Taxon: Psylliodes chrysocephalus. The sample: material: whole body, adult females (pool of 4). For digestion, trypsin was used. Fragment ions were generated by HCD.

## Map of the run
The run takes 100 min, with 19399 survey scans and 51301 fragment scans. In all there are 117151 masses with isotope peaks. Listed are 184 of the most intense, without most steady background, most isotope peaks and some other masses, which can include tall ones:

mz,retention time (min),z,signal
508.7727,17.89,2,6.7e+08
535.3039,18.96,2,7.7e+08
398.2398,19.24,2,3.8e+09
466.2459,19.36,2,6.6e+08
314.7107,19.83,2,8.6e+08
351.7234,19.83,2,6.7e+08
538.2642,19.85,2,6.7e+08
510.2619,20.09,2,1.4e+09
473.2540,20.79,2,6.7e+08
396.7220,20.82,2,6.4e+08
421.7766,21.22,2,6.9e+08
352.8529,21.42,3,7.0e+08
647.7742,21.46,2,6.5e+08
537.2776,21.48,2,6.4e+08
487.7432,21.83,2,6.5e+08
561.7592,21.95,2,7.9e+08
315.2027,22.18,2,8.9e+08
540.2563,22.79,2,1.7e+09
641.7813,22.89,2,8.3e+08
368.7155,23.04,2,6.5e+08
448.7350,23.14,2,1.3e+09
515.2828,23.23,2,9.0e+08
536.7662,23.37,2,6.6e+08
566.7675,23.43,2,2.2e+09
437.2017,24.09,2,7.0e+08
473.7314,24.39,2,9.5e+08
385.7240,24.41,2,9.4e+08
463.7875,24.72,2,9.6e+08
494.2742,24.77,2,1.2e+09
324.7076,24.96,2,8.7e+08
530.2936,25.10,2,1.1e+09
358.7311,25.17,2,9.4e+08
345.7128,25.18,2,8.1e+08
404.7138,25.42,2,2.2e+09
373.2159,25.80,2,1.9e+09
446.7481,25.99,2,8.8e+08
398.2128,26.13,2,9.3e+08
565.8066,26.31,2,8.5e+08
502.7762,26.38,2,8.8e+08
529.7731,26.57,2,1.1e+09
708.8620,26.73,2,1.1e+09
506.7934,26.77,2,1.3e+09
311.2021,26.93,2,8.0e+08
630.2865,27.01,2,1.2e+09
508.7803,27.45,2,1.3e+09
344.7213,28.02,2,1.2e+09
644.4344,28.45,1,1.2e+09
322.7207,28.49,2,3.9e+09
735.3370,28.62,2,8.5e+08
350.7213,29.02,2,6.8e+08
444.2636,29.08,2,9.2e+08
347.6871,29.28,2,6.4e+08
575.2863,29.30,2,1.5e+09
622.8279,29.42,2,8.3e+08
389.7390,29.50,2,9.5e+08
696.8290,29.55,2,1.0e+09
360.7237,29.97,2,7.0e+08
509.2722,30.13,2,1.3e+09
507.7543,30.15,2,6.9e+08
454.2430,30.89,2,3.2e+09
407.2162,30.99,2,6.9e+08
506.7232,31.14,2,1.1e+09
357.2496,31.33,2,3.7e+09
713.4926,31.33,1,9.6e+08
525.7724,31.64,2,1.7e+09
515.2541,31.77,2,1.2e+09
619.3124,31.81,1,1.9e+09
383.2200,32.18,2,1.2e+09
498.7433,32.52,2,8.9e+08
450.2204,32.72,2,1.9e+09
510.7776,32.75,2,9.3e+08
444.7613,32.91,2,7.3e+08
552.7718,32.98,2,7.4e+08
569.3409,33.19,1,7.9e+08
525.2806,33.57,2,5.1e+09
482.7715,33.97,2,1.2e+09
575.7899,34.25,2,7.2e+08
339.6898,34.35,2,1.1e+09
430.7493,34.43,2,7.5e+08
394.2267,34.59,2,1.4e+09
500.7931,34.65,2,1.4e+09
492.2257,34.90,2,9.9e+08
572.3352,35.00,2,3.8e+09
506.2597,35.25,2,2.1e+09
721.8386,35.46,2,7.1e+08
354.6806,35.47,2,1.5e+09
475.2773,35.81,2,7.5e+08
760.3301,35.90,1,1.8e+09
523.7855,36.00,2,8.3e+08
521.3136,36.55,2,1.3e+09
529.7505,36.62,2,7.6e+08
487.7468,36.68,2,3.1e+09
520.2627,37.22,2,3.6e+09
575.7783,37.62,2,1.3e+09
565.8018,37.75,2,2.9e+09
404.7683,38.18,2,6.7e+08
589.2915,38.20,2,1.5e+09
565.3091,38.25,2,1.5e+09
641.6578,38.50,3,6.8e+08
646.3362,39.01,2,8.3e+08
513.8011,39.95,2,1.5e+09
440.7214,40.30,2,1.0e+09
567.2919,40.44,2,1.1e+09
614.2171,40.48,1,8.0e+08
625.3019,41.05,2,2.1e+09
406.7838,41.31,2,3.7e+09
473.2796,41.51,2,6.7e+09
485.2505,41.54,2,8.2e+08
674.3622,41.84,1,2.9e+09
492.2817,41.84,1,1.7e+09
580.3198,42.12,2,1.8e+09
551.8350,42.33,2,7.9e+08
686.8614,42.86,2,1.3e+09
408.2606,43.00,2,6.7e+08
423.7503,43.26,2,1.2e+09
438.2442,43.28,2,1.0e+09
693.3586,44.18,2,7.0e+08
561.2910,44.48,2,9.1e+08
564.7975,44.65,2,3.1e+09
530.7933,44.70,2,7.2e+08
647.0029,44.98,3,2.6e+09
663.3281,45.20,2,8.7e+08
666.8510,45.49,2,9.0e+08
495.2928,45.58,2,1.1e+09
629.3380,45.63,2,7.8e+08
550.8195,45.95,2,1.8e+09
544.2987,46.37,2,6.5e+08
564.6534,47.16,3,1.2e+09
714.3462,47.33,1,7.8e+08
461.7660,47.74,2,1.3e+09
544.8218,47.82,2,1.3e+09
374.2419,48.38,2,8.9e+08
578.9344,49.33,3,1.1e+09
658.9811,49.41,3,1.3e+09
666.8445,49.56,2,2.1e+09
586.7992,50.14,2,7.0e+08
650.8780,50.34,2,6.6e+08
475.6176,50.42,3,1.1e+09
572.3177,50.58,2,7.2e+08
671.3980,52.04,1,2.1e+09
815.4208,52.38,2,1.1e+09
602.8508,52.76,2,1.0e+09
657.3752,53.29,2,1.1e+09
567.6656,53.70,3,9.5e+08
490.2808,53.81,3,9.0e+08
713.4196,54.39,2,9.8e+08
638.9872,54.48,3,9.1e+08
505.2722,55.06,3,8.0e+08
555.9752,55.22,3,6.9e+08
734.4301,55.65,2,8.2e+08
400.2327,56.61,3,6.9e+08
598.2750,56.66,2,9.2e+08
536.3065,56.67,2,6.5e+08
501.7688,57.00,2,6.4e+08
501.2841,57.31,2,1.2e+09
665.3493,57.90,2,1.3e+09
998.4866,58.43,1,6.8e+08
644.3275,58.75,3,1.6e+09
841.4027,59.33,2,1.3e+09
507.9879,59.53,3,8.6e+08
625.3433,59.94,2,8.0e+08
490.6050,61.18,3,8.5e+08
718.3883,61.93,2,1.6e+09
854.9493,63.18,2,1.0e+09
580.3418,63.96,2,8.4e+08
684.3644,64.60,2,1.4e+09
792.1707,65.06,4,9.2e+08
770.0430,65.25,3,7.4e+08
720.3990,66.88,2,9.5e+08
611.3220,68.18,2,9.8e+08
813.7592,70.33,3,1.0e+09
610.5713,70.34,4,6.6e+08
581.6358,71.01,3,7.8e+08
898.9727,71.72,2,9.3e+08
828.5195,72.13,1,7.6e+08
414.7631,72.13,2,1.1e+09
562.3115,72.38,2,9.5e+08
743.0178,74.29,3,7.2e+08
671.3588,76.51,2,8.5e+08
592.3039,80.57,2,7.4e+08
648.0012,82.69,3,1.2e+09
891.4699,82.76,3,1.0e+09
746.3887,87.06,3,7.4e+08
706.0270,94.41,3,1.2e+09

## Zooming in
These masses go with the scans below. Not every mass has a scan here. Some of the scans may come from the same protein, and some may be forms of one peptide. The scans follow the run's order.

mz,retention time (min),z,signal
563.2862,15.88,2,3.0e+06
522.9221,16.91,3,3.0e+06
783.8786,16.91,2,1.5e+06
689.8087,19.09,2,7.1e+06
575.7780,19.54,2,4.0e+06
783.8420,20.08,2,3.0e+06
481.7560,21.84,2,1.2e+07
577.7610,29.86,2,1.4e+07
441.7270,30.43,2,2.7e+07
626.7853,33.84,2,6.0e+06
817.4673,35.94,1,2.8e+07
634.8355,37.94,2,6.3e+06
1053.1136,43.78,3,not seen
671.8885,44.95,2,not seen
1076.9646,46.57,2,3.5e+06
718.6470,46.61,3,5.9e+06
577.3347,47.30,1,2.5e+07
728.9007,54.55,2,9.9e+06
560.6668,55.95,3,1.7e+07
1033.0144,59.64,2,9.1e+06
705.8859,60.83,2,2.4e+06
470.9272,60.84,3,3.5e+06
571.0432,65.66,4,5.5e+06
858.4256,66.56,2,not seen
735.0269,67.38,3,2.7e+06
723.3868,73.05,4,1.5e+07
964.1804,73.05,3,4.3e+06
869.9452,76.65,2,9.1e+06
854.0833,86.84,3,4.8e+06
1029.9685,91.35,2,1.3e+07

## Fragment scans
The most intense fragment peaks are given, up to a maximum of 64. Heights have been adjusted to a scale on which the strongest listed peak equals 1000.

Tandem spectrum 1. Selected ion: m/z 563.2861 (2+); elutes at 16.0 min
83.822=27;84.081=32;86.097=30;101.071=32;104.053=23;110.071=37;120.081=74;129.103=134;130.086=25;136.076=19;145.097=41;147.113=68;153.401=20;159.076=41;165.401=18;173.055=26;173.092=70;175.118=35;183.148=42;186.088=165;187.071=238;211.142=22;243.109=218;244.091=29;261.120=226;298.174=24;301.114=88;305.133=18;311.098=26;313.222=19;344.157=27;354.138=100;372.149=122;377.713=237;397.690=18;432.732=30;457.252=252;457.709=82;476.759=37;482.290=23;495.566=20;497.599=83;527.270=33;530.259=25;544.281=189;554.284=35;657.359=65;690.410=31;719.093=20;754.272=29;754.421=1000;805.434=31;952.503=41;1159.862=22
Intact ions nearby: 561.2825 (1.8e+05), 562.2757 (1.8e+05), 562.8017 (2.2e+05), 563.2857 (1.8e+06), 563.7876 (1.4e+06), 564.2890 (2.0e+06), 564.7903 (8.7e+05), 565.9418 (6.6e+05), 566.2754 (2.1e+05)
Interpreted peaks:
175.12	y1
457.25	y4
544.28	y5
657.36	y6
754.42	y7
377.71	y7++
187.07	b2
244.09	b3
372.15	b4
432.73	y8-H2O++
354.14	b4-H2O
159.08	a2
344.16	a4
554.28	parent-H2O++
173.06	int(DG)
183.15	int(PL-CO)
186.09	int(GQ)
211.14	int(PL)
298.17	int(PLS)
301.11	int(DGQ)
86.10	imm. L/I
101.07	imm. Q
Sequence: ADGQPLSPGQR, 99%
Protein: Basement membrane-specific heparan sulfate proteoglycan core protein (PSYICH_LOCUS13547, A0A9P0D2X8)

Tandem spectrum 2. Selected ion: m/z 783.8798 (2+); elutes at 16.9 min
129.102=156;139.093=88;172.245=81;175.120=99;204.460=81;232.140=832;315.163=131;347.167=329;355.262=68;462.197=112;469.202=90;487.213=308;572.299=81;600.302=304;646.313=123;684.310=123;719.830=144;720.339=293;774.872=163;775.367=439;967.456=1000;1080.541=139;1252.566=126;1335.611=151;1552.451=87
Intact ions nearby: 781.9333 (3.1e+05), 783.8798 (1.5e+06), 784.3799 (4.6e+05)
Interpreted peaks:
175.12	y1
232.14	y2
347.17	y3
462.20	y4
646.31	y6
967.46	y9
1080.54	y10
684.31	y13++
719.83	y14++
315.16	b3
487.21	b5
600.30	b6
1335.61	b13
469.20	b5-H2O
572.30	a6
774.87	parent-H2O++
775.37	parent-NH3++
Sequence: KADGDLPSHAIDDGR, 99%
Protein: Basement membrane-specific heparan sulfate proteoglycan core protein (PSYICH_LOCUS13547, A0A9P0D2X8)

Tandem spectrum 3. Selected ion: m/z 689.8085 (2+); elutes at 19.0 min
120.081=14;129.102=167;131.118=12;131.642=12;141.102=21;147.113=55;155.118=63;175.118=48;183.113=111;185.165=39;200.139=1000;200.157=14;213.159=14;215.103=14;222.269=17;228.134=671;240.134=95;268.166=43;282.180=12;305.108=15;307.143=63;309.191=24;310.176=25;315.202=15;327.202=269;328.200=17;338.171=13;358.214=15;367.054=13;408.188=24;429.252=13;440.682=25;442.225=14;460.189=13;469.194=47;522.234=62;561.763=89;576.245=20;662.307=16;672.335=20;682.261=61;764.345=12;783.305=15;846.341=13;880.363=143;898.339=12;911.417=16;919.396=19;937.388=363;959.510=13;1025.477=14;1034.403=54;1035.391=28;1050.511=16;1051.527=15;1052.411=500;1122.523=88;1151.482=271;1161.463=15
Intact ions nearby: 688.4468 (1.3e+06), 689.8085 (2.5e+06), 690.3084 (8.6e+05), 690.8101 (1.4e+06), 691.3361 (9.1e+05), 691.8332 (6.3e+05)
Interpreted peaks:
147.11	y1
307.14	y2
408.19	y3
522.23	y4
682.26	y5
783.31	y6
880.36	y7
440.68	y7++
937.39	y8
469.19	y8++
1052.41	y9
1151.48	y10
576.25	y10++
228.13	b2
327.20	b3
442.23	b4
129.10	y1-H2O
460.19	y8-H2O++
1034.40	y9-H2O
1035.39	y9-NH3
309.19	b3-H2O
310.18	b3-NH3
200.14	a2
185.17	int(LV-CO)
213.16	int(LV)
215.10	int(VD)
Sequence: NLVDGPTC[+57.0215]NTC[+57.0215]K, 99%
Protein: Basement membrane-specific heparan sulfate proteoglycan core protein (PSYICH_LOCUS13547, A0A9P0D2X8)

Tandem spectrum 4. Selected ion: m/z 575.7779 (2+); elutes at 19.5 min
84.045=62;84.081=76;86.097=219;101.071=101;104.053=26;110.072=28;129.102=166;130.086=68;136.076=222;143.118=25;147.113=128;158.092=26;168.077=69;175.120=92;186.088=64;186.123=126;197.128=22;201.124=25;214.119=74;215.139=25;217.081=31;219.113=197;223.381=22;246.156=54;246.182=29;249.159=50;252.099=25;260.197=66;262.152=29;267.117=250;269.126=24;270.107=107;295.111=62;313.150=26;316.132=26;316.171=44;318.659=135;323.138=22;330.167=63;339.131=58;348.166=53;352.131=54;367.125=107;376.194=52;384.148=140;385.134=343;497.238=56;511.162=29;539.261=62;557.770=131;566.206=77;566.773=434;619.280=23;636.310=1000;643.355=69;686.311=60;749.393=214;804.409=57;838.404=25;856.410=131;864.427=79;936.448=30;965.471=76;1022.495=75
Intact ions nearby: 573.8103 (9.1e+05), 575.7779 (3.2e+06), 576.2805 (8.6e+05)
Interpreted peaks:
175.12	y1
262.15	y2
376.19	y3
539.26	y4
636.31	y5
318.66	y5++
749.39	y6
864.43	y7
965.47	y8
1022.50	y9
186.09	b2
619.28	y5-NH3
168.08	b2-H2O
269.13	b3-H2O
270.11	b3-NH3
384.15	b4-H2O
385.13	b4-NH3
497.24	b5-H2O
101.07	a1
158.09	a2
566.77	parent-H2O++
217.08	int(TD)
330.17	int(TDL)
84.05	imm. Q-NH3
86.10	imm. L/I
136.08	imm. Y
Sequence: QGTDLPYNSR, 99%
Protein: Basement membrane-specific heparan sulfate proteoglycan core protein (PSYICH_LOCUS13547, A0A9P0D2X8)

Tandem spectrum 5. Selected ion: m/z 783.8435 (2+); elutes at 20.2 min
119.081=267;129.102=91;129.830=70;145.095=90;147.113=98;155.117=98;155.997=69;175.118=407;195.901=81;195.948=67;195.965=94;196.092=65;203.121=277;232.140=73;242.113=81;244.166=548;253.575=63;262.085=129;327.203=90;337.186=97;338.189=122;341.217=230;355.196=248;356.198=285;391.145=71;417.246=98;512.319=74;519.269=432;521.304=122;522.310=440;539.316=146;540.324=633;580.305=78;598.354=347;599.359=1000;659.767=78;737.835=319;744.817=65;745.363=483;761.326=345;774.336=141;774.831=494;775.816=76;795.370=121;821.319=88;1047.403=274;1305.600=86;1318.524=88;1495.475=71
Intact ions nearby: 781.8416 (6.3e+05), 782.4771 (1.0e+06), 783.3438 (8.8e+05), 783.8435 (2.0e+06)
Interpreted peaks:
175.12	y1
232.14	y2
519.27	y4
745.36	y6
391.15	b3
821.32	b6
1047.40	b8
1318.52	y10-NH3
659.77	y10-NH3++
203.12	a2
774.34	parent-H2O++
774.83	parent-NH3++
Sequence: VMC[+57.0215]NC[+57.0215]RPEWTGR picked at isotope +1, 80%
Protein: Basement membrane-specific heparan sulfate proteoglycan core protein (PSYICH_LOCUS13547, A0A9P0D2X8), if the peptide is right

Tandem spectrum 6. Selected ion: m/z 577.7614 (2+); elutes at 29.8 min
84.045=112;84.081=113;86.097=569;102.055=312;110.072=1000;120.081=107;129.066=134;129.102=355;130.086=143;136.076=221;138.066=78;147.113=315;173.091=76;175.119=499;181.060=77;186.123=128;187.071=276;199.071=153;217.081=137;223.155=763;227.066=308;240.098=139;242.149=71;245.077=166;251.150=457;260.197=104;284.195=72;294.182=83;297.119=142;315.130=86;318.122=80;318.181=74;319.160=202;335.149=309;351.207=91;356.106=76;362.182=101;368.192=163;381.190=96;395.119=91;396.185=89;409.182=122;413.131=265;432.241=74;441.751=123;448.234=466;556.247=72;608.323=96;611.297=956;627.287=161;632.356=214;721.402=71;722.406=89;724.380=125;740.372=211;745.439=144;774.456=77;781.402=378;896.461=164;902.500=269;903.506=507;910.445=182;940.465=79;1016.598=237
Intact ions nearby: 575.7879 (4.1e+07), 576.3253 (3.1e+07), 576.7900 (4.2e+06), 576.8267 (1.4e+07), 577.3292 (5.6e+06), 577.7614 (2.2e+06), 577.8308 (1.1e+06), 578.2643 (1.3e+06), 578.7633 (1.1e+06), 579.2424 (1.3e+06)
Interpreted peaks:
175.12	y1
335.15	y2
448.23	y3
611.30	y4
724.38	y5
781.40	y6
910.45	y7
245.08	b2
318.12	y2-NH3
227.07	b2-H2O
356.11	b3-H2O
413.13	b4-H2O
102.06	a1
217.08	a2
84.05	imm. E-H2O
86.10	imm. L/I
136.08	imm. Y
Sequence: EDEGLYIC[+57.0215]R, 99%
Protein: Basement membrane-specific heparan sulfate proteoglycan core protein (PSYICH_LOCUS13547, A0A9P0D2X8)

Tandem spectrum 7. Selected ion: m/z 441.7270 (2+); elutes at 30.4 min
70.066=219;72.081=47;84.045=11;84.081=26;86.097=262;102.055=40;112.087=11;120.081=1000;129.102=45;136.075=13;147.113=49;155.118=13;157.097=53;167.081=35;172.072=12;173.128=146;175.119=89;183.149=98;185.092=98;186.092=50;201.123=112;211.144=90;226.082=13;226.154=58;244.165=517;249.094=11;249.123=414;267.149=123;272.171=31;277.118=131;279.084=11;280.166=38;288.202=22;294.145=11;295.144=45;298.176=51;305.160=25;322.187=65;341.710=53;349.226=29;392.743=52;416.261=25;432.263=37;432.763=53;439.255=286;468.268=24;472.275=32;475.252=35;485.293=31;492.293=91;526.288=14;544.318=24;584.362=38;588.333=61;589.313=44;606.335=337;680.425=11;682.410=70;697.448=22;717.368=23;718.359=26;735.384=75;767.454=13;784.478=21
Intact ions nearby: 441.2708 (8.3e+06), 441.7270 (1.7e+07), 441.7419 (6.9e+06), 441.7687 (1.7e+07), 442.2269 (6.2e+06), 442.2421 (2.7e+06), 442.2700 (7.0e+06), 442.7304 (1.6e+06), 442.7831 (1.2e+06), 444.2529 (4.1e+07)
Interpreted peaks:
175.12	y1
322.19	y2
492.29	y4
606.34	y5
735.38	y6
277.12	b2
305.16	y2-NH3
589.31	y5-NH3
717.37	y6-H2O
249.12	a2
172.07	int(NG)
84.05	imm. E-H2O
86.10	imm. L/I
102.06	imm. E
112.09	imm. R-NH3
120.08	imm. F
Sequence: FENGIFR, 99%
Protein: Basement membrane-specific heparan sulfate proteoglycan core protein (PSYICH_LOCUS13547, A0A9P0D2X8)

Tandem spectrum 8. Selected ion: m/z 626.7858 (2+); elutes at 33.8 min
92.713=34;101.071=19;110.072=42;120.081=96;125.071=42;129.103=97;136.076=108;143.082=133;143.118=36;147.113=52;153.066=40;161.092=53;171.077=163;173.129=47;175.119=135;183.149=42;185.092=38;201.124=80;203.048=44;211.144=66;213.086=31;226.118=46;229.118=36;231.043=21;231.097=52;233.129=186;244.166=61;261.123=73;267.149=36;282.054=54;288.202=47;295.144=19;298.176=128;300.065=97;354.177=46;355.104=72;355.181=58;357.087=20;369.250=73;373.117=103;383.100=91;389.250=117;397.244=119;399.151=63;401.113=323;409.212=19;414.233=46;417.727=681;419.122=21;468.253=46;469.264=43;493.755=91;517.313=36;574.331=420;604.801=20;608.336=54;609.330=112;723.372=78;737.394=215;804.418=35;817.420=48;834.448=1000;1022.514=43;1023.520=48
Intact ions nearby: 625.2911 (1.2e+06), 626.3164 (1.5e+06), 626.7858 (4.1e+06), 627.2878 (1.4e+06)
Interpreted peaks:
175.12	y1
288.20	y2
389.25	y3
517.31	y4
574.33	y5
737.39	y6
834.45	y7
417.73	y7++
468.25	y8++
1022.51	y9
231.04	b2
419.12	b4
817.42	y7-NH3
409.21	y7-NH3++
300.07	b3-H2O
401.11	b4-H2O
203.05	a2
233.13	int(PY-CO)
261.12	int(PY)
101.07	imm. Q
136.08	imm. Y
1023.52	y9 isotope
Sequence: C[+39.9949]SSTPYGQTIR, 75%
Protein: Basement membrane-specific heparan sulfate proteoglycan core protein (PSYICH_LOCUS13547, A0A9P0D2X8), if the peptide is right

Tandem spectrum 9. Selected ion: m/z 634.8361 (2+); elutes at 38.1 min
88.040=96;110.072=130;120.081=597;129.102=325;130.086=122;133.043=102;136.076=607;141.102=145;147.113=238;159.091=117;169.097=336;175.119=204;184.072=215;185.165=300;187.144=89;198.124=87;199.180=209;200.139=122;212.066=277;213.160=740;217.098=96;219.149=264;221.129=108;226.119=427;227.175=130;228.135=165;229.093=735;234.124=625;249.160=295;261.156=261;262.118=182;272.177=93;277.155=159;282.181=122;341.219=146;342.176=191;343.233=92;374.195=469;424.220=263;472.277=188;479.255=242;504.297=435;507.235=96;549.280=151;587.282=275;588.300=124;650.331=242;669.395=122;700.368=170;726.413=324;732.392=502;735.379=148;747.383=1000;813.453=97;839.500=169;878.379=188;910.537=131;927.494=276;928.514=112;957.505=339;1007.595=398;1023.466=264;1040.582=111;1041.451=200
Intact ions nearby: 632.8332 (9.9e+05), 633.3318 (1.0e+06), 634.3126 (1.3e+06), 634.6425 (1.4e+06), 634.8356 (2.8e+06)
Interpreted peaks:
147.11	y1
261.16	y2
424.22	y3
587.28	y4
700.37	y5
813.45	y6
927.49	y7
1040.58	y8
229.09	b2
342.18	b3
129.10	y1-H2O
130.09	y1-NH3
212.07	b2-NH3
341.22	int(INL)
136.08	imm. Y
Sequence: NNINLLYYNK, 99%
Protein: Basement membrane-specific heparan sulfate proteoglycan core protein (PSYICH_LOCUS13547, A0A9P0D2X8)

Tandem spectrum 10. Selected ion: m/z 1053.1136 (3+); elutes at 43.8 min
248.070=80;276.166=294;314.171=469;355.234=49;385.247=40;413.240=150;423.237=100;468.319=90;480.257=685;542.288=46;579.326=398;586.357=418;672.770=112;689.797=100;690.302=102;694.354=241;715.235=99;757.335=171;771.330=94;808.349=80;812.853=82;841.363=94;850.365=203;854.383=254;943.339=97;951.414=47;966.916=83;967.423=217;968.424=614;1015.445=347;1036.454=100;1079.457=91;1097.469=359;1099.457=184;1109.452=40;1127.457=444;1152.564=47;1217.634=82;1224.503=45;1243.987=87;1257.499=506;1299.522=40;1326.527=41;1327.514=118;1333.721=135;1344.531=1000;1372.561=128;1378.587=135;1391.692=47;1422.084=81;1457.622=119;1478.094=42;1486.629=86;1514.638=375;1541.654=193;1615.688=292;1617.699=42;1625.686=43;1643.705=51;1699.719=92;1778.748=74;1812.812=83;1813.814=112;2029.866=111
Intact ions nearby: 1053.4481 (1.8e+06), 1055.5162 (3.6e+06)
Interpreted peaks:
276.17	y2
423.24	y3
480.26	y4
579.33	y5
694.35	y6
854.38	y7
968.42	y8
1097.47	y9
1257.50	y10
1344.53	y11
672.77	y11++
1457.62	y12
1514.64	y13
1615.69	y14
808.35	y14++
1778.75	y15
966.92	y17++
2029.87	y18
1015.45	y18++
1243.99	y21++
1372.56	y23++
1422.08	y24++
314.17	b3
413.24	b4
542.29	b5
967.42	b8
1127.46	b9
1224.50	b10
1378.59	b12
689.80	b12++
1541.65	b13
771.33	b13++
1699.72	b15
850.37	b15++
1812.81	b16
1079.46	y9-H2O
1326.53	y11-H2O
1327.51	y11-NH3
1299.52	y22-NH3++
1478.09	y25-NH3++
1109.45	b9-H2O
1625.69	b14-NH3
812.85	b14-H2O++
841.36	b15-H2O++
385.25	a4
248.07	int(SC[+57.0215])
690.30	b12++ isotope
1813.81	b16 isotope
Sequence: ALEVEQC[+57.0215]HC[+57.0215]PPGYTGLSC[+57.0215]ENC[+57.0215]DVGFTR picked at isotope +1, 99%
Protein: Basement membrane-specific heparan sulfate proteoglycan core protein (PSYICH_LOCUS13547, A0A9P0D2X8)

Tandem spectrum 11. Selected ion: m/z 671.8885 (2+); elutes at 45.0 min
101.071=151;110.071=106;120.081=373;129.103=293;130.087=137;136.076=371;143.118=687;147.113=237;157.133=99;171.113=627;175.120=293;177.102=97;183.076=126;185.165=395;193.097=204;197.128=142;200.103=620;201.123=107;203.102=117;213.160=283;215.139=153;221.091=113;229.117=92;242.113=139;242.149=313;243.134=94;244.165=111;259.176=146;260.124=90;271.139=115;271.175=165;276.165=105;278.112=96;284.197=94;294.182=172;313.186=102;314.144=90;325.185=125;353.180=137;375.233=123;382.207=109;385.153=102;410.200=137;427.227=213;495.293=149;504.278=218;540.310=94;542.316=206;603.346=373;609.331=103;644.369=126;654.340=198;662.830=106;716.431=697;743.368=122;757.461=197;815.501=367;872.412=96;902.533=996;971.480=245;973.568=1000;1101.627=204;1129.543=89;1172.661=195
Interpreted peaks:
175.12	y1
276.17	y2
375.23	y3
504.28	y4
603.35	y5
716.43	y6
815.50	y7
902.53	y8
973.57	y9
1101.63	y10
1172.66	y11
171.11	b2
242.15	b3
542.32	y10-H2O++
353.18	b4-NH3
609.33	b7-H2O
143.12	a2
185.17	int(VI-CO)
200.10	int(AQ)
201.12	int(VT)
213.16	int(VI)
229.12	int(VE)
271.14	int(AQA)
313.19	int(IAQ)
101.07	imm. Q
Sequence: GIAQASVIVEVTR, 99%
Protein: Basement membrane-specific heparan sulfate proteoglycan core protein (PSYICH_LOCUS13547, A0A9P0D2X8)

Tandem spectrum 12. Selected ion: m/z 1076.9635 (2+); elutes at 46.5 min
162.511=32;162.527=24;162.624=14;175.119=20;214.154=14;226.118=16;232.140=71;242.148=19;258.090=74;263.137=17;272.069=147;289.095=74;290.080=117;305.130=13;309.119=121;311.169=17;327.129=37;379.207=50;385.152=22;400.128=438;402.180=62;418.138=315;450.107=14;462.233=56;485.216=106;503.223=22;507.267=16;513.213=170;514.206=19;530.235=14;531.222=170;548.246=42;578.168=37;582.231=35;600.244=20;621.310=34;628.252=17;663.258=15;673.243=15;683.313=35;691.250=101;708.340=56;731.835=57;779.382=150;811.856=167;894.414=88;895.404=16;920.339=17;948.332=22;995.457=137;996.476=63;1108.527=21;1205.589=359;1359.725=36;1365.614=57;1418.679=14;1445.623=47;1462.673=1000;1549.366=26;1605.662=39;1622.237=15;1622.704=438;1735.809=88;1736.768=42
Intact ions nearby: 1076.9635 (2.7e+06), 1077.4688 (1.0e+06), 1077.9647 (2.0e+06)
Interpreted peaks:
175.12	y1
232.14	y2
379.21	y3
507.27	y4
621.31	y5
708.34	y6
779.38	y7
894.41	y8
995.46	y9
1108.53	y10
1205.59	y11
1365.61	y12
683.31	y12++
1462.67	y13
731.84	y13++
1622.70	y14
811.86	y14++
290.08	b2
418.14	b3
531.22	b4
691.25	b5
948.33	b7
1605.66	y14-NH3
272.07	b2-H2O
400.13	b3-H2O
513.21	b4-H2O
673.24	b5-H2O
663.26	a5
920.34	a7
214.15	int(QI-CO)
242.15	int(QI)
258.09	int(C[+57.0215]P)
289.10	int(C[+57.0215]Q)
402.18	int(C[+57.0215]QI)
Sequence: EC[+57.0215]QIC[+57.0215]PC[+57.0215]PLTDASNQFGR, 99%
Protein: Basement membrane-specific heparan sulfate proteoglycan core protein (PSYICH_LOCUS13547, A0A9P0D2X8)

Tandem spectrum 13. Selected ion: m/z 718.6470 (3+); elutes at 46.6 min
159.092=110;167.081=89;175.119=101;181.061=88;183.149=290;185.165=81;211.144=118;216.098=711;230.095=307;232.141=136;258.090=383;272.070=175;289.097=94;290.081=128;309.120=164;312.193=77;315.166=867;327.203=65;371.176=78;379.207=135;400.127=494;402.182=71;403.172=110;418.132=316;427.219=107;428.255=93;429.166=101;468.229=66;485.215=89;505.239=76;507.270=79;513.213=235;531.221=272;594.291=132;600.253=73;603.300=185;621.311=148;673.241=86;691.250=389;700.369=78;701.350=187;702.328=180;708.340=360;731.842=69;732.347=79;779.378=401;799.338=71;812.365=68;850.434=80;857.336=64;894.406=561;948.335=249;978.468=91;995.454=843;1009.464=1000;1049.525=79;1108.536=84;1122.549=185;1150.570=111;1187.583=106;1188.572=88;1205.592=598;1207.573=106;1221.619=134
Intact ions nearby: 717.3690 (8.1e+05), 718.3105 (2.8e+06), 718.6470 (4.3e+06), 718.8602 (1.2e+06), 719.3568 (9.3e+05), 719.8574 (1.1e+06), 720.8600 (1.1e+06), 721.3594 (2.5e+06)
Interpreted peaks:
175.12	y1
232.14	y2
379.21	y3
507.27	y4
621.31	y5
708.34	y6
779.38	y7
894.41	y8
995.45	y9
1108.54	y10
1205.59	y11
603.30	y11++
731.84	y13++
290.08	b2
531.22	b4
691.25	b5
948.34	b7
1187.58	y11-H2O
1188.57	y11-NH3
594.29	y11-H2O++
272.07	b2-H2O
400.13	b3-H2O
513.21	b4-H2O
673.24	b5-H2O
183.15	int(PL-CO)
211.14	int(PL)
230.10	int(C[+57.0215]P-CO)
258.09	int(C[+57.0215]P)
289.10	int(C[+57.0215]Q)
312.19	int(PLT)
371.18	int(IC[+57.0215]P)
402.18	int(C[+57.0215]QI)
427.22	int(PLTD)
468.23	int(PC[+57.0215]PL)
732.35	y13++ isotope
Sequence: EC[+57.0215]QIC[+57.0215]PC[+57.0215]PLTDASNQFGR picked at isotope +1, 99%
Protein: Basement membrane-specific heparan sulfate proteoglycan core protein (PSYICH_LOCUS13547, A0A9P0D2X8)

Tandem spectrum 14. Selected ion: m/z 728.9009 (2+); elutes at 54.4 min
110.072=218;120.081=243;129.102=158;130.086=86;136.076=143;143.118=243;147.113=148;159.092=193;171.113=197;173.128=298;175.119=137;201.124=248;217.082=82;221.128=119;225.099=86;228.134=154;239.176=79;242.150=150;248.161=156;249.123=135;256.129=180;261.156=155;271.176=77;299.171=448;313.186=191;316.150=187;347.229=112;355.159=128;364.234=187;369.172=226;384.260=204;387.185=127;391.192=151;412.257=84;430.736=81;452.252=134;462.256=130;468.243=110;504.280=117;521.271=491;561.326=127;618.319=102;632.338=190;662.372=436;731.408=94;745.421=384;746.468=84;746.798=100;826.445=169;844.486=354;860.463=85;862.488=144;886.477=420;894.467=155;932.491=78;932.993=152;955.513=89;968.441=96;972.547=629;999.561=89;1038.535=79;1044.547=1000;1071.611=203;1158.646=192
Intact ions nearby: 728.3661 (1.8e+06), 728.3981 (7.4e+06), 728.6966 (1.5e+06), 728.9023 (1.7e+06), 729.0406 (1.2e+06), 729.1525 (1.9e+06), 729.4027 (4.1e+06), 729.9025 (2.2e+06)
Interpreted peaks:
175.12	y1
860.46	y7
430.74	y7++
1044.55	y9
171.11	b2
242.15	b3
299.17	b4
412.26	b5
143.12	a2
271.18	a4
384.26	a5
228.13	int(VAG)
159.09	imm. W
Sequence: AVAGIPSPTITWSR picked at isotope +1, 99%
Protein: Basement membrane-specific heparan sulfate proteoglycan core protein (PSYICH_LOCUS13547, A0A9P0D2X8)

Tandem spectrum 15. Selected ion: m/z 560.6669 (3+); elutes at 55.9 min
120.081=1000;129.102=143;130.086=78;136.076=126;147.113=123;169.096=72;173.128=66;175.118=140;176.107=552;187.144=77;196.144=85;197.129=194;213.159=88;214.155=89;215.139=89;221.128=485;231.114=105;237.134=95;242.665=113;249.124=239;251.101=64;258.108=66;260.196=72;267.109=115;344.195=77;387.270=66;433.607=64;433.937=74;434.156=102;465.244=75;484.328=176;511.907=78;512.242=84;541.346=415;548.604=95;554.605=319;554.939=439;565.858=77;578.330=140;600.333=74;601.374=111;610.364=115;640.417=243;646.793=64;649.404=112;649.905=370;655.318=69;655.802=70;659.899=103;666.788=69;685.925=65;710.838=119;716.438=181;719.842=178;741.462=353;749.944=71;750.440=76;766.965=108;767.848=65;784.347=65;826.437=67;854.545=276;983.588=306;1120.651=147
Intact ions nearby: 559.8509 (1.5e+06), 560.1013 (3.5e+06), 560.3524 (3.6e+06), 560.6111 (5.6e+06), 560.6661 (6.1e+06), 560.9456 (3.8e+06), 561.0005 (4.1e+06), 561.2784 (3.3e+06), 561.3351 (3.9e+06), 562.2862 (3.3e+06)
Interpreted peaks:
175.12	y1
387.27	y3
484.33	y4
242.67	y4++
541.35	y5
640.42	y6
741.46	y7
854.55	y8
983.59	y9
1120.65	y10
610.36	y11++
659.90	y12++
716.44	y13++
766.97	y14++
249.12	b2
826.44	b7
231.11	b2-H2O
344.20	b3-H2O
221.13	a2
187.14	int(TI-CO)
197.13	int(TI-H2O)
213.16	int(IV)
215.14	int(TI)
237.13	int(VH)
267.11	int(HE)
465.24	int(VVHE)
120.08	imm. F
Sequence: FTIVVHEITVGPIVR, 99%
Protein: Basement membrane-specific heparan sulfate proteoglycan core protein (PSYICH_LOCUS13547, A0A9P0D2X8)

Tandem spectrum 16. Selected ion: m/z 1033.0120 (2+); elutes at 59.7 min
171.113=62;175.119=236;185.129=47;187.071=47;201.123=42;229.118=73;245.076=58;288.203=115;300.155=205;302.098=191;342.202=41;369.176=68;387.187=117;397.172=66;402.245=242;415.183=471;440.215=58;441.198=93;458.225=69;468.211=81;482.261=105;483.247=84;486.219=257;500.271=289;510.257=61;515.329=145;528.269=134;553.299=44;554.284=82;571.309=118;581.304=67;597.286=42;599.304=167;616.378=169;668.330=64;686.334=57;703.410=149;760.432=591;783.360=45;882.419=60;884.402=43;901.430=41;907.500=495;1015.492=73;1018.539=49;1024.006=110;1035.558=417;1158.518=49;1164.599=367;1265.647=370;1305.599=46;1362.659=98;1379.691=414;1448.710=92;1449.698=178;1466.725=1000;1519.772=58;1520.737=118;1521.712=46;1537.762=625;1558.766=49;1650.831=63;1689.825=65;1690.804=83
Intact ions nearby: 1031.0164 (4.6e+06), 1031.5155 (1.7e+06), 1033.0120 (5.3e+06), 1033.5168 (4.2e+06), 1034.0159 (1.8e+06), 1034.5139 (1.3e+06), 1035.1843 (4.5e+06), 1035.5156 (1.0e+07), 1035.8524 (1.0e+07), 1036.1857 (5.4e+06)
Interpreted peaks:
175.12	y1
288.20	y2
402.25	y3
515.33	y4
616.38	y5
703.41	y6
760.43	y7
907.50	y8
1035.56	y9
1164.60	y10
1265.65	y11
1379.69	y12
1466.73	y13
1537.76	y14
1650.83	y15
171.11	b2
300.16	b3
415.18	b4
528.27	b5
599.30	b6
686.33	b7
901.43	b9
1158.52	b11
1305.60	b12
1018.54	y9-NH3
1362.66	y12-NH3
1448.71	y13-H2O
1449.70	y13-NH3
1520.74	y14-NH3
397.17	b4-H2O
510.26	b5-H2O
668.33	b7-H2O
884.40	b9-NH3
387.19	a4
500.27	a5
571.31	a6
1024.01	parent-H2O++
185.13	int(LA)
187.07	int(GE)
201.12	int(DL-CO)
229.12	int(DL)
245.08	int(ED)
302.10	int(GED)
Sequence: LGEDLASNTEQFGSTLNIR, 99%
Protein: Basement membrane-specific heparan sulfate proteoglycan core protein (PSYICH_LOCUS13547, A0A9P0D2X8)

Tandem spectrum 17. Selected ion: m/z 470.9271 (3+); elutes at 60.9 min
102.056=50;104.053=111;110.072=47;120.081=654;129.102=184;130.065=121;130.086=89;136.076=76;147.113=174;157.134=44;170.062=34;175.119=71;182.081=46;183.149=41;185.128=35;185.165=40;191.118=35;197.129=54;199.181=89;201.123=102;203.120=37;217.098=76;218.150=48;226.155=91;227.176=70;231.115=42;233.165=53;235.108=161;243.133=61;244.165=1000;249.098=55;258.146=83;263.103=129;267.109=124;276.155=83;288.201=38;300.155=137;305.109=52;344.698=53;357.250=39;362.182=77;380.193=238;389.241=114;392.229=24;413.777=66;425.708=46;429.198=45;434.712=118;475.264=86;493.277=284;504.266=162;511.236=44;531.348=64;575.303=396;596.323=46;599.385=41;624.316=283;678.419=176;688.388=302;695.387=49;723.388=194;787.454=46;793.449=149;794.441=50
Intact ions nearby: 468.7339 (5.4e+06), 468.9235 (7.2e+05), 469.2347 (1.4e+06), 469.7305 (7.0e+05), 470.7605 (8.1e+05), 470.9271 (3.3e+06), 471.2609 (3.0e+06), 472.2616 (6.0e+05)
Interpreted peaks:
147.11	y1
276.16	y2
389.24	y3
504.27	y4
575.30	y5
688.39	y6
344.70	y6++
787.45	y7
267.11	b2
380.19	b3
493.28	b4
624.32	b5
723.39	b6
129.10	y1-H2O
130.09	y1-NH3
258.15	y2-H2O
249.10	b2-H2O
362.18	b3-H2O
475.26	b4-H2O
102.06	a1
596.32	a5
695.39	a6
157.13	int(LA-CO)
185.13	int(LA)
199.18	int(LL-CO)
203.12	int(MV-CO)
227.18	int(LL)
231.12	int(MV)
243.13	int(LE)
300.16	int(LAD)
429.20	int(ADLE)
104.05	imm. M
110.07	imm. H
Sequence: EHLLMVLADLEK, 99%
Protein: Basement membrane-specific heparan sulfate proteoglycan core protein (PSYICH_LOCUS13547, A0A9P0D2X8)

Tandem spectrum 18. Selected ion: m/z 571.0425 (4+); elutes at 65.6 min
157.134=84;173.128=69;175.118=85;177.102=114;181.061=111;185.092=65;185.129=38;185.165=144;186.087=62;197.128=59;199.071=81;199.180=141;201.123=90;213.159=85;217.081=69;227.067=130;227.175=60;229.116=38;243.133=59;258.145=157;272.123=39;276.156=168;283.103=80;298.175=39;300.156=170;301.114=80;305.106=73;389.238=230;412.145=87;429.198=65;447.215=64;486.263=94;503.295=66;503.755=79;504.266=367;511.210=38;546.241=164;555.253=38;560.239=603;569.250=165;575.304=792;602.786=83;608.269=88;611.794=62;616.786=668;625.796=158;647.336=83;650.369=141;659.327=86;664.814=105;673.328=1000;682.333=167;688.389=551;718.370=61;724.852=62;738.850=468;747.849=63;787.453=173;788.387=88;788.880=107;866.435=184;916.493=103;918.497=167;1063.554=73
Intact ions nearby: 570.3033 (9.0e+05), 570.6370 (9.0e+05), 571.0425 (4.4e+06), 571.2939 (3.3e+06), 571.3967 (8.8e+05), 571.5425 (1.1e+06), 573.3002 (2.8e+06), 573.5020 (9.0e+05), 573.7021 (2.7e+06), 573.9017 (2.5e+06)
Compared with scan 17, this peptide measures about 870.38 Da heavier. Shared peaks include scan 17's y2, y3, y4, y5, y6 and y7.
Interpreted peaks:
276.16	y2
389.24	y3
504.27	y4
575.30	y5
688.39	y6
787.45	y7
918.50	y8
569.25	b10++
625.80	b11++
682.33	b12++
747.85	b13++
258.15	y2-H2O
227.07	b2-H2O
412.15	b4-H2O
511.21	b5-H2O
560.24	b10-H2O++
616.79	b11-H2O++
673.33	b12-H2O++
738.85	b13-H2O++
788.39	b14-H2O++
788.88	b14-NH3++
217.08	a2
157.13	int(LA-CO)
185.13	int(LA)
185.17	int(VL-CO)
186.09	int(GQ)
199.18	int(LL-CO)
201.12	int(DL-CO)
213.16	int(VL)
227.18	int(LL)
229.12	int(DL)
243.13	int(LE)
300.16	int(LAD)
301.11	int(DGQ)
429.20	int(ADLE)
Sequence: EDGQVADREHLLMVLADLEK, 90%
Protein: Basement membrane-specific heparan sulfate proteoglycan core protein (PSYICH_LOCUS13547, A0A9P0D2X8)

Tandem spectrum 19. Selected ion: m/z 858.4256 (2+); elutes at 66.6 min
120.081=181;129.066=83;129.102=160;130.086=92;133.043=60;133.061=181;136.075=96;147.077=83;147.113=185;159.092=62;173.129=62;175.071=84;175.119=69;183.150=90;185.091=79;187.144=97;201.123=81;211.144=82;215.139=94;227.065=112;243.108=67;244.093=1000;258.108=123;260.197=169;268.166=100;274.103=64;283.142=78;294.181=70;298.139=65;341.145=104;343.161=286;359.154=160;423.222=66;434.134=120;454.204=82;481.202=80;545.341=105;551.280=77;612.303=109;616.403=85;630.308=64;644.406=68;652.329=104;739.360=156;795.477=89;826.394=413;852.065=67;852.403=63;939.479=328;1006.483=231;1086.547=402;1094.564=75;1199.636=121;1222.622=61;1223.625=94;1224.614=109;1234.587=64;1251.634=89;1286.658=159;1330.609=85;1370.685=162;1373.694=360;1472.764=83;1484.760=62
Interpreted peaks:
147.11	y1
294.18	y2
423.22	y3
551.28	y4
652.33	y5
739.36	y6
826.39	y7
939.48	y8
1086.55	y9
1199.64	y10
1286.66	y11
1373.69	y12
1472.76	y13
244.09	b2
343.16	b3
630.31	b6
129.10	y1-H2O
130.09	y1-NH3
227.07	b2-NH3
612.30	b6-H2O
147.08	int(SS-CO)
173.13	int(SL-CO)
175.07	int(SS)
201.12	int(SL)
258.11	int(QE)
341.15	int(TQE-H2O)
359.15	int(TQE)
120.08	imm. F
Sequence: DQVSSLFISSTQEFK, 99%
Protein: Basement membrane-specific heparan sulfate proteoglycan core protein (PSYICH_LOCUS13547, A0A9P0D2X8)

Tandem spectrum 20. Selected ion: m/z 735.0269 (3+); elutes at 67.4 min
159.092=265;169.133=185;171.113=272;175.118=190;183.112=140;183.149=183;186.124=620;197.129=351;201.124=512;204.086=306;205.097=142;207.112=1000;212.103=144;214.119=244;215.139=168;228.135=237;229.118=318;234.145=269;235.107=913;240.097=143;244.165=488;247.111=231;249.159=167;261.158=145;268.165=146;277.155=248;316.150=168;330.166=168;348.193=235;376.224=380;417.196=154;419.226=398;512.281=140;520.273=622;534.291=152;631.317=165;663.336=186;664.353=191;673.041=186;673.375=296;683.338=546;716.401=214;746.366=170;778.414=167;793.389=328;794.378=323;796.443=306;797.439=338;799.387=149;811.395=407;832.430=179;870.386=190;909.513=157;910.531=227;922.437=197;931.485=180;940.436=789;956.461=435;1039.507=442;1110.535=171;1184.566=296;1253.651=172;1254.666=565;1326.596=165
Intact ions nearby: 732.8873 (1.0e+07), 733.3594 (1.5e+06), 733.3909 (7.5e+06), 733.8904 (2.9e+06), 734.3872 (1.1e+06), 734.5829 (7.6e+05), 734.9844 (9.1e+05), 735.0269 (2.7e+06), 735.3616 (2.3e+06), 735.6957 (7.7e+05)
Interpreted peaks:
234.15	y2
419.23	y4
520.27	y5
683.34	y6
811.40	y7
940.44	y8
1039.51	y9
1110.54	y10
235.11	b2
348.19	b3
663.34	b6
793.39	y7-H2O
794.38	y7-NH3
922.44	y8-H2O
746.37	b7-H2O
207.11	a2
316.15	int(LSD)
330.17	int(DIT)
417.20	int(SDIT)
Sequence: AYLSDITLDTAVEQYTGQSK, 90%
Protein: Basement membrane-specific heparan sulfate proteoglycan core protein (PSYICH_LOCUS13547, A0A9P0D2X8)

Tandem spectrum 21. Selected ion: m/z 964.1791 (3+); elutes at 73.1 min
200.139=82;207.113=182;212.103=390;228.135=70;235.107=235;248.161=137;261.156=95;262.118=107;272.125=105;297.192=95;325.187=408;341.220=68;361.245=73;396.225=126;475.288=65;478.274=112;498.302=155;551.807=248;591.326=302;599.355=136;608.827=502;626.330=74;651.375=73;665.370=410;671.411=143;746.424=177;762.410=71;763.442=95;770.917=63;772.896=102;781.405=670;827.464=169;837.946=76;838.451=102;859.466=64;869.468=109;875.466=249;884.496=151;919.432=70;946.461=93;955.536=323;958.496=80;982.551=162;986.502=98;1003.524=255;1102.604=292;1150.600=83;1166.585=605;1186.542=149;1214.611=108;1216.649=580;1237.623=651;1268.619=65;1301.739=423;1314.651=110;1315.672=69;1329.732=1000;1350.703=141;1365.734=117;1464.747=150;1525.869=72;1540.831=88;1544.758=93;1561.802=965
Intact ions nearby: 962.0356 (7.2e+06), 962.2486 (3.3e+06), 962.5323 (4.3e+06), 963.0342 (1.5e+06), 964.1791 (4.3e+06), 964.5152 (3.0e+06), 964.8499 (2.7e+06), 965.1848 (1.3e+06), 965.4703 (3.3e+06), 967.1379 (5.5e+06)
Interpreted peaks:
248.16	y2
361.25	y3
498.30	y4
599.36	y5
746.42	y6
875.47	y7
1003.52	y8
1166.59	y9
1237.62	y10
1350.70	y11
1464.75	y12
1561.80	y13
781.41	y13++
837.95	y14++
1150.60	y20++
235.11	b2
591.33	b5
884.50	b8
955.54	b9
478.27	b9++
1102.60	b10
551.81	b10++
1216.65	b11
608.83	b11++
1329.73	b12
665.37	b12++
1540.83	b14
770.92	b14++
827.46	b15++
986.50	y8-NH3
772.90	y13-NH3++
762.41	b14-NH3++
207.11	a2
1301.74	a12
958.50	parent-NH3+++
200.14	int(NL-CO)
212.10	int(PN)
228.14	int(NL)
262.12	int(FN)
325.19	int(NLP)
396.23	int(PNIA)
626.33	int(PPVAFN)
838.45	y14++ isotope
Sequence: YALSRPPVAFNLPNIAYQEFTHLTK, 99%
Protein: Basement membrane-specific heparan sulfate proteoglycan core protein (PSYICH_LOCUS13547, A0A9P0D2X8)

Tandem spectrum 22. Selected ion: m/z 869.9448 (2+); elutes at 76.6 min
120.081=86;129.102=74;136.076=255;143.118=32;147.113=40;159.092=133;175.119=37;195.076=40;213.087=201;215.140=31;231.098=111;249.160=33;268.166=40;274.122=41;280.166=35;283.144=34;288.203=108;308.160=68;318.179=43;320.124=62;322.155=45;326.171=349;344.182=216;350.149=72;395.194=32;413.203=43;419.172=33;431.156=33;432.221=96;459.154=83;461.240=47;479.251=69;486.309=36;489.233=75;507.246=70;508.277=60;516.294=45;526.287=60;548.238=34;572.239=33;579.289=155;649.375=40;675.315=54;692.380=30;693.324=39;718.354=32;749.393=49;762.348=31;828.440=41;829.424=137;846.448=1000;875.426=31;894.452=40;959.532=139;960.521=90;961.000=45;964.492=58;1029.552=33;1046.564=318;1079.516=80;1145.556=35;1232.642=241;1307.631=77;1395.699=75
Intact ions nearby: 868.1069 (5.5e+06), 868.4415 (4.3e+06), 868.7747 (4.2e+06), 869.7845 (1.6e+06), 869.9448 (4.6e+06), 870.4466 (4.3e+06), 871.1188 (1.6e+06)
Interpreted peaks:
147.11	y1
318.18	y3
432.22	y4
579.29	y5
692.38	y6
749.39	y7
846.45	y8
959.53	y9
1046.56	y10
1232.64	y11
1395.70	y12
231.10	b2
344.18	b3
507.25	b4
693.32	b5
129.10	y1-H2O
829.42	y8-NH3
213.09	b2-H2O
326.17	b3-H2O
489.23	b4-H2O
675.32	b5-H2O
762.35	b6-H2O
875.43	b7-H2O
479.25	a4
215.14	int(TL)
268.17	int(LPG)
322.16	int(YW-CO)
350.15	int(YW)
120.08	imm. F
136.08	imm. Y
159.09	imm. W
Sequence: ETLYWSLPGIFNGNK, 99%
Protein: Basement membrane-specific heparan sulfate proteoglycan core protein (PSYICH_LOCUS13547, A0A9P0D2X8)

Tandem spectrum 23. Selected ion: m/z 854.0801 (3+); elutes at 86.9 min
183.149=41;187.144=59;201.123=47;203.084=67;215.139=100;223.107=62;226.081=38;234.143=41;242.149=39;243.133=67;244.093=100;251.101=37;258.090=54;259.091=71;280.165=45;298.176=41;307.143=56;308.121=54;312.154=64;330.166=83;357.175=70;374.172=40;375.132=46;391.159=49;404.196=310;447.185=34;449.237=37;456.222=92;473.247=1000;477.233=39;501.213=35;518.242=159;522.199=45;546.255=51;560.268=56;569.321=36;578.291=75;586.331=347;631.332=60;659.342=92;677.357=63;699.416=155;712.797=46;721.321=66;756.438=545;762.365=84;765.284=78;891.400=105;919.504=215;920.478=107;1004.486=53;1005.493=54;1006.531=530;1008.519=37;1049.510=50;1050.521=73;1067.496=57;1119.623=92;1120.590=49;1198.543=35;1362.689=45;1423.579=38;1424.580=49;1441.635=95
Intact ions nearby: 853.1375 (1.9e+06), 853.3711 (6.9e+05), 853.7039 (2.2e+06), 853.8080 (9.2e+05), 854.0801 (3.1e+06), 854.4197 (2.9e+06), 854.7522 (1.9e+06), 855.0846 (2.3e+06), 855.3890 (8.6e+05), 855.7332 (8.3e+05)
Interpreted peaks:
473.25	y4
586.33	y5
699.42	y6
756.44	y7
919.50	y8
1006.53	y9
1119.62	y10
1362.69	y12
215.14	b2
330.17	b3
477.23	b4
578.29	b5
677.36	b6
1067.50	b9
1198.54	b10
1441.64	b12
456.22	y4-NH3
312.15	b3-H2O
560.27	b5-H2O
659.34	b6-H2O
1049.51	b9-H2O
187.14	a2
449.24	a4
201.12	int(TV)
223.11	int(SY-CO)
226.08	int(NE-H2O)
243.13	int(EI)
244.09	int(NE)
251.10	int(SY)
280.17	int(LPS-H2O)
298.18	int(LPS)
357.18	int(NEI)
375.13	int(MNE)
391.16	int(NEF)
522.20	int(NEFM)
Sequence: ITDFTVNEFMNEISYGLLPSNR, 90%
Protein: Basement membrane-specific heparan sulfate proteoglycan core protein (PSYICH_LOCUS13547, A0A9P0D2X8)

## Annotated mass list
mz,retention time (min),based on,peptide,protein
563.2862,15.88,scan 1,ADGQPLSPGQR,Basement membrane-specific heparan sulfate proteoglycan core protein (A0A9P0D2X8)
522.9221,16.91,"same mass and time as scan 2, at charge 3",KADGDLPSHAIDDGR,Basement membrane-specific heparan sulfate proteoglycan core protein (A0A9P0D2X8)
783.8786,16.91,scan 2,KADGDLPSHAIDDGR,Basement membrane-specific heparan sulfate proteoglycan core protein (A0A9P0D2X8)
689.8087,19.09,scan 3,NLVDGPTC[+57.0215]NTC[+57.0215]K,Basement membrane-specific heparan sulfate proteoglycan core protein (A0A9P0D2X8)
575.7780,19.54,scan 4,QGTDLPYNSR,Basement membrane-specific heparan sulfate proteoglycan core protein (A0A9P0D2X8)
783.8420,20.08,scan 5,VMC[+57.0215]NC[+57.0215]RPEWTGR picked at isotope +1 (uncertain),"Basement membrane-specific heparan sulfate proteoglycan core protein (A0A9P0D2X8), if the peptide is right"
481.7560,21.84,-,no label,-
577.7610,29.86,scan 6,EDEGLYIC[+57.0215]R,Basement membrane-specific heparan sulfate proteoglycan core protein (A0A9P0D2X8)
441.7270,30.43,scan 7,FENGIFR,Basement membrane-specific heparan sulfate proteoglycan core protein (A0A9P0D2X8)
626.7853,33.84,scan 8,C[+39.9949]SSTPYGQTIR (uncertain),"Basement membrane-specific heparan sulfate proteoglycan core protein (A0A9P0D2X8), if the peptide is right"
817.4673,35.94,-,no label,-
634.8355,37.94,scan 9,NNINLLYYNK,Basement membrane-specific heparan sulfate proteoglycan core protein (A0A9P0D2X8)
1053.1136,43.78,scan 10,ALEVEQC[+57.0215]HC[+57.0215]PPGYTGLSC[+57.0215]ENC[+57.0215]DVGFTR picked at isotope +1,Basement membrane-specific heparan sulfate proteoglycan core protein (A0A9P0D2X8)
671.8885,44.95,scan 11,GIAQASVIVEVTR,Basement membrane-specific heparan sulfate proteoglycan core protein (A0A9P0D2X8)
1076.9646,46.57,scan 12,EC[+57.0215]QIC[+57.0215]PC[+57.0215]PLTDASNQFGR,Basement membrane-specific heparan sulfate proteoglycan core protein (A0A9P0D2X8)
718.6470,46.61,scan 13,EC[+57.0215]QIC[+57.0215]PC[+57.0215]PLTDASNQFGR picked at isotope +1,Basement membrane-specific heparan sulfate proteoglycan core protein (A0A9P0D2X8)
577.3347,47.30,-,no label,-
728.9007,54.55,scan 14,AVAGIPSPTITWSR picked at isotope +1,Basement membrane-specific heparan sulfate proteoglycan core protein (A0A9P0D2X8)
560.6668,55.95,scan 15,FTIVVHEITVGPIVR,Basement membrane-specific heparan sulfate proteoglycan core protein (A0A9P0D2X8)
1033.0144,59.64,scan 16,LGEDLASNTEQFGSTLNIR,Basement membrane-specific heparan sulfate proteoglycan core protein (A0A9P0D2X8)
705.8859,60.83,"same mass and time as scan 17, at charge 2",EHLLMVLADLEK,Basement membrane-specific heparan sulfate proteoglycan core protein (A0A9P0D2X8)
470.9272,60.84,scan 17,EHLLMVLADLEK,Basement membrane-specific heparan sulfate proteoglycan core protein (A0A9P0D2X8)
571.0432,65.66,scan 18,EDGQVADREHLLMVLADLEK,Basement membrane-specific heparan sulfate proteoglycan core protein (A0A9P0D2X8)
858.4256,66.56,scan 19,DQVSSLFISSTQEFK,Basement membrane-specific heparan sulfate proteoglycan core protein (A0A9P0D2X8)
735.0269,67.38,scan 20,AYLSDITLDTAVEQYTGQSK,Basement membrane-specific heparan sulfate proteoglycan core protein (A0A9P0D2X8)
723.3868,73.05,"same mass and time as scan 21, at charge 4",YALSRPPVAFNLPNIAYQEFTHLTK,Basement membrane-specific heparan sulfate proteoglycan core protein (A0A9P0D2X8)
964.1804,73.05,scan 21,YALSRPPVAFNLPNIAYQEFTHLTK,Basement membrane-specific heparan sulfate proteoglycan core protein (A0A9P0D2X8)
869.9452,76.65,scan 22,ETLYWSLPGIFNGNK,Basement membrane-specific heparan sulfate proteoglycan core protein (A0A9P0D2X8)
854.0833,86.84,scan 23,ITDFTVNEFMNEISYGLLPSNR,Basement membrane-specific heparan sulfate proteoglycan core protein (A0A9P0D2X8)
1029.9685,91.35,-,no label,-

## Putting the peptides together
- Scans 1, 2, 3, 4, 6, 7, 9, 10, 11, 12, 13, 14, 15, 16, 17, 18, 19, 20, 21, 22 and 23: 20 peptides of Basement membrane-specific heparan sulfate proteoglycan core protein (PSYICH_LOCUS13547, A0A9P0D2X8). These scans cover residues 1706-1723, 1795-1806, 1840-1854, 1937-1946, 1970-1989, 2024-2050, 2207-2243, 2346-2365, 2502-2516, 2595-2612, 2639-2653, 2687-2696, 2780-2798, 2817-2829, 2857-2870 and 2968-3001 of its 4245 residues. Scans 5 and 8 may belong here too.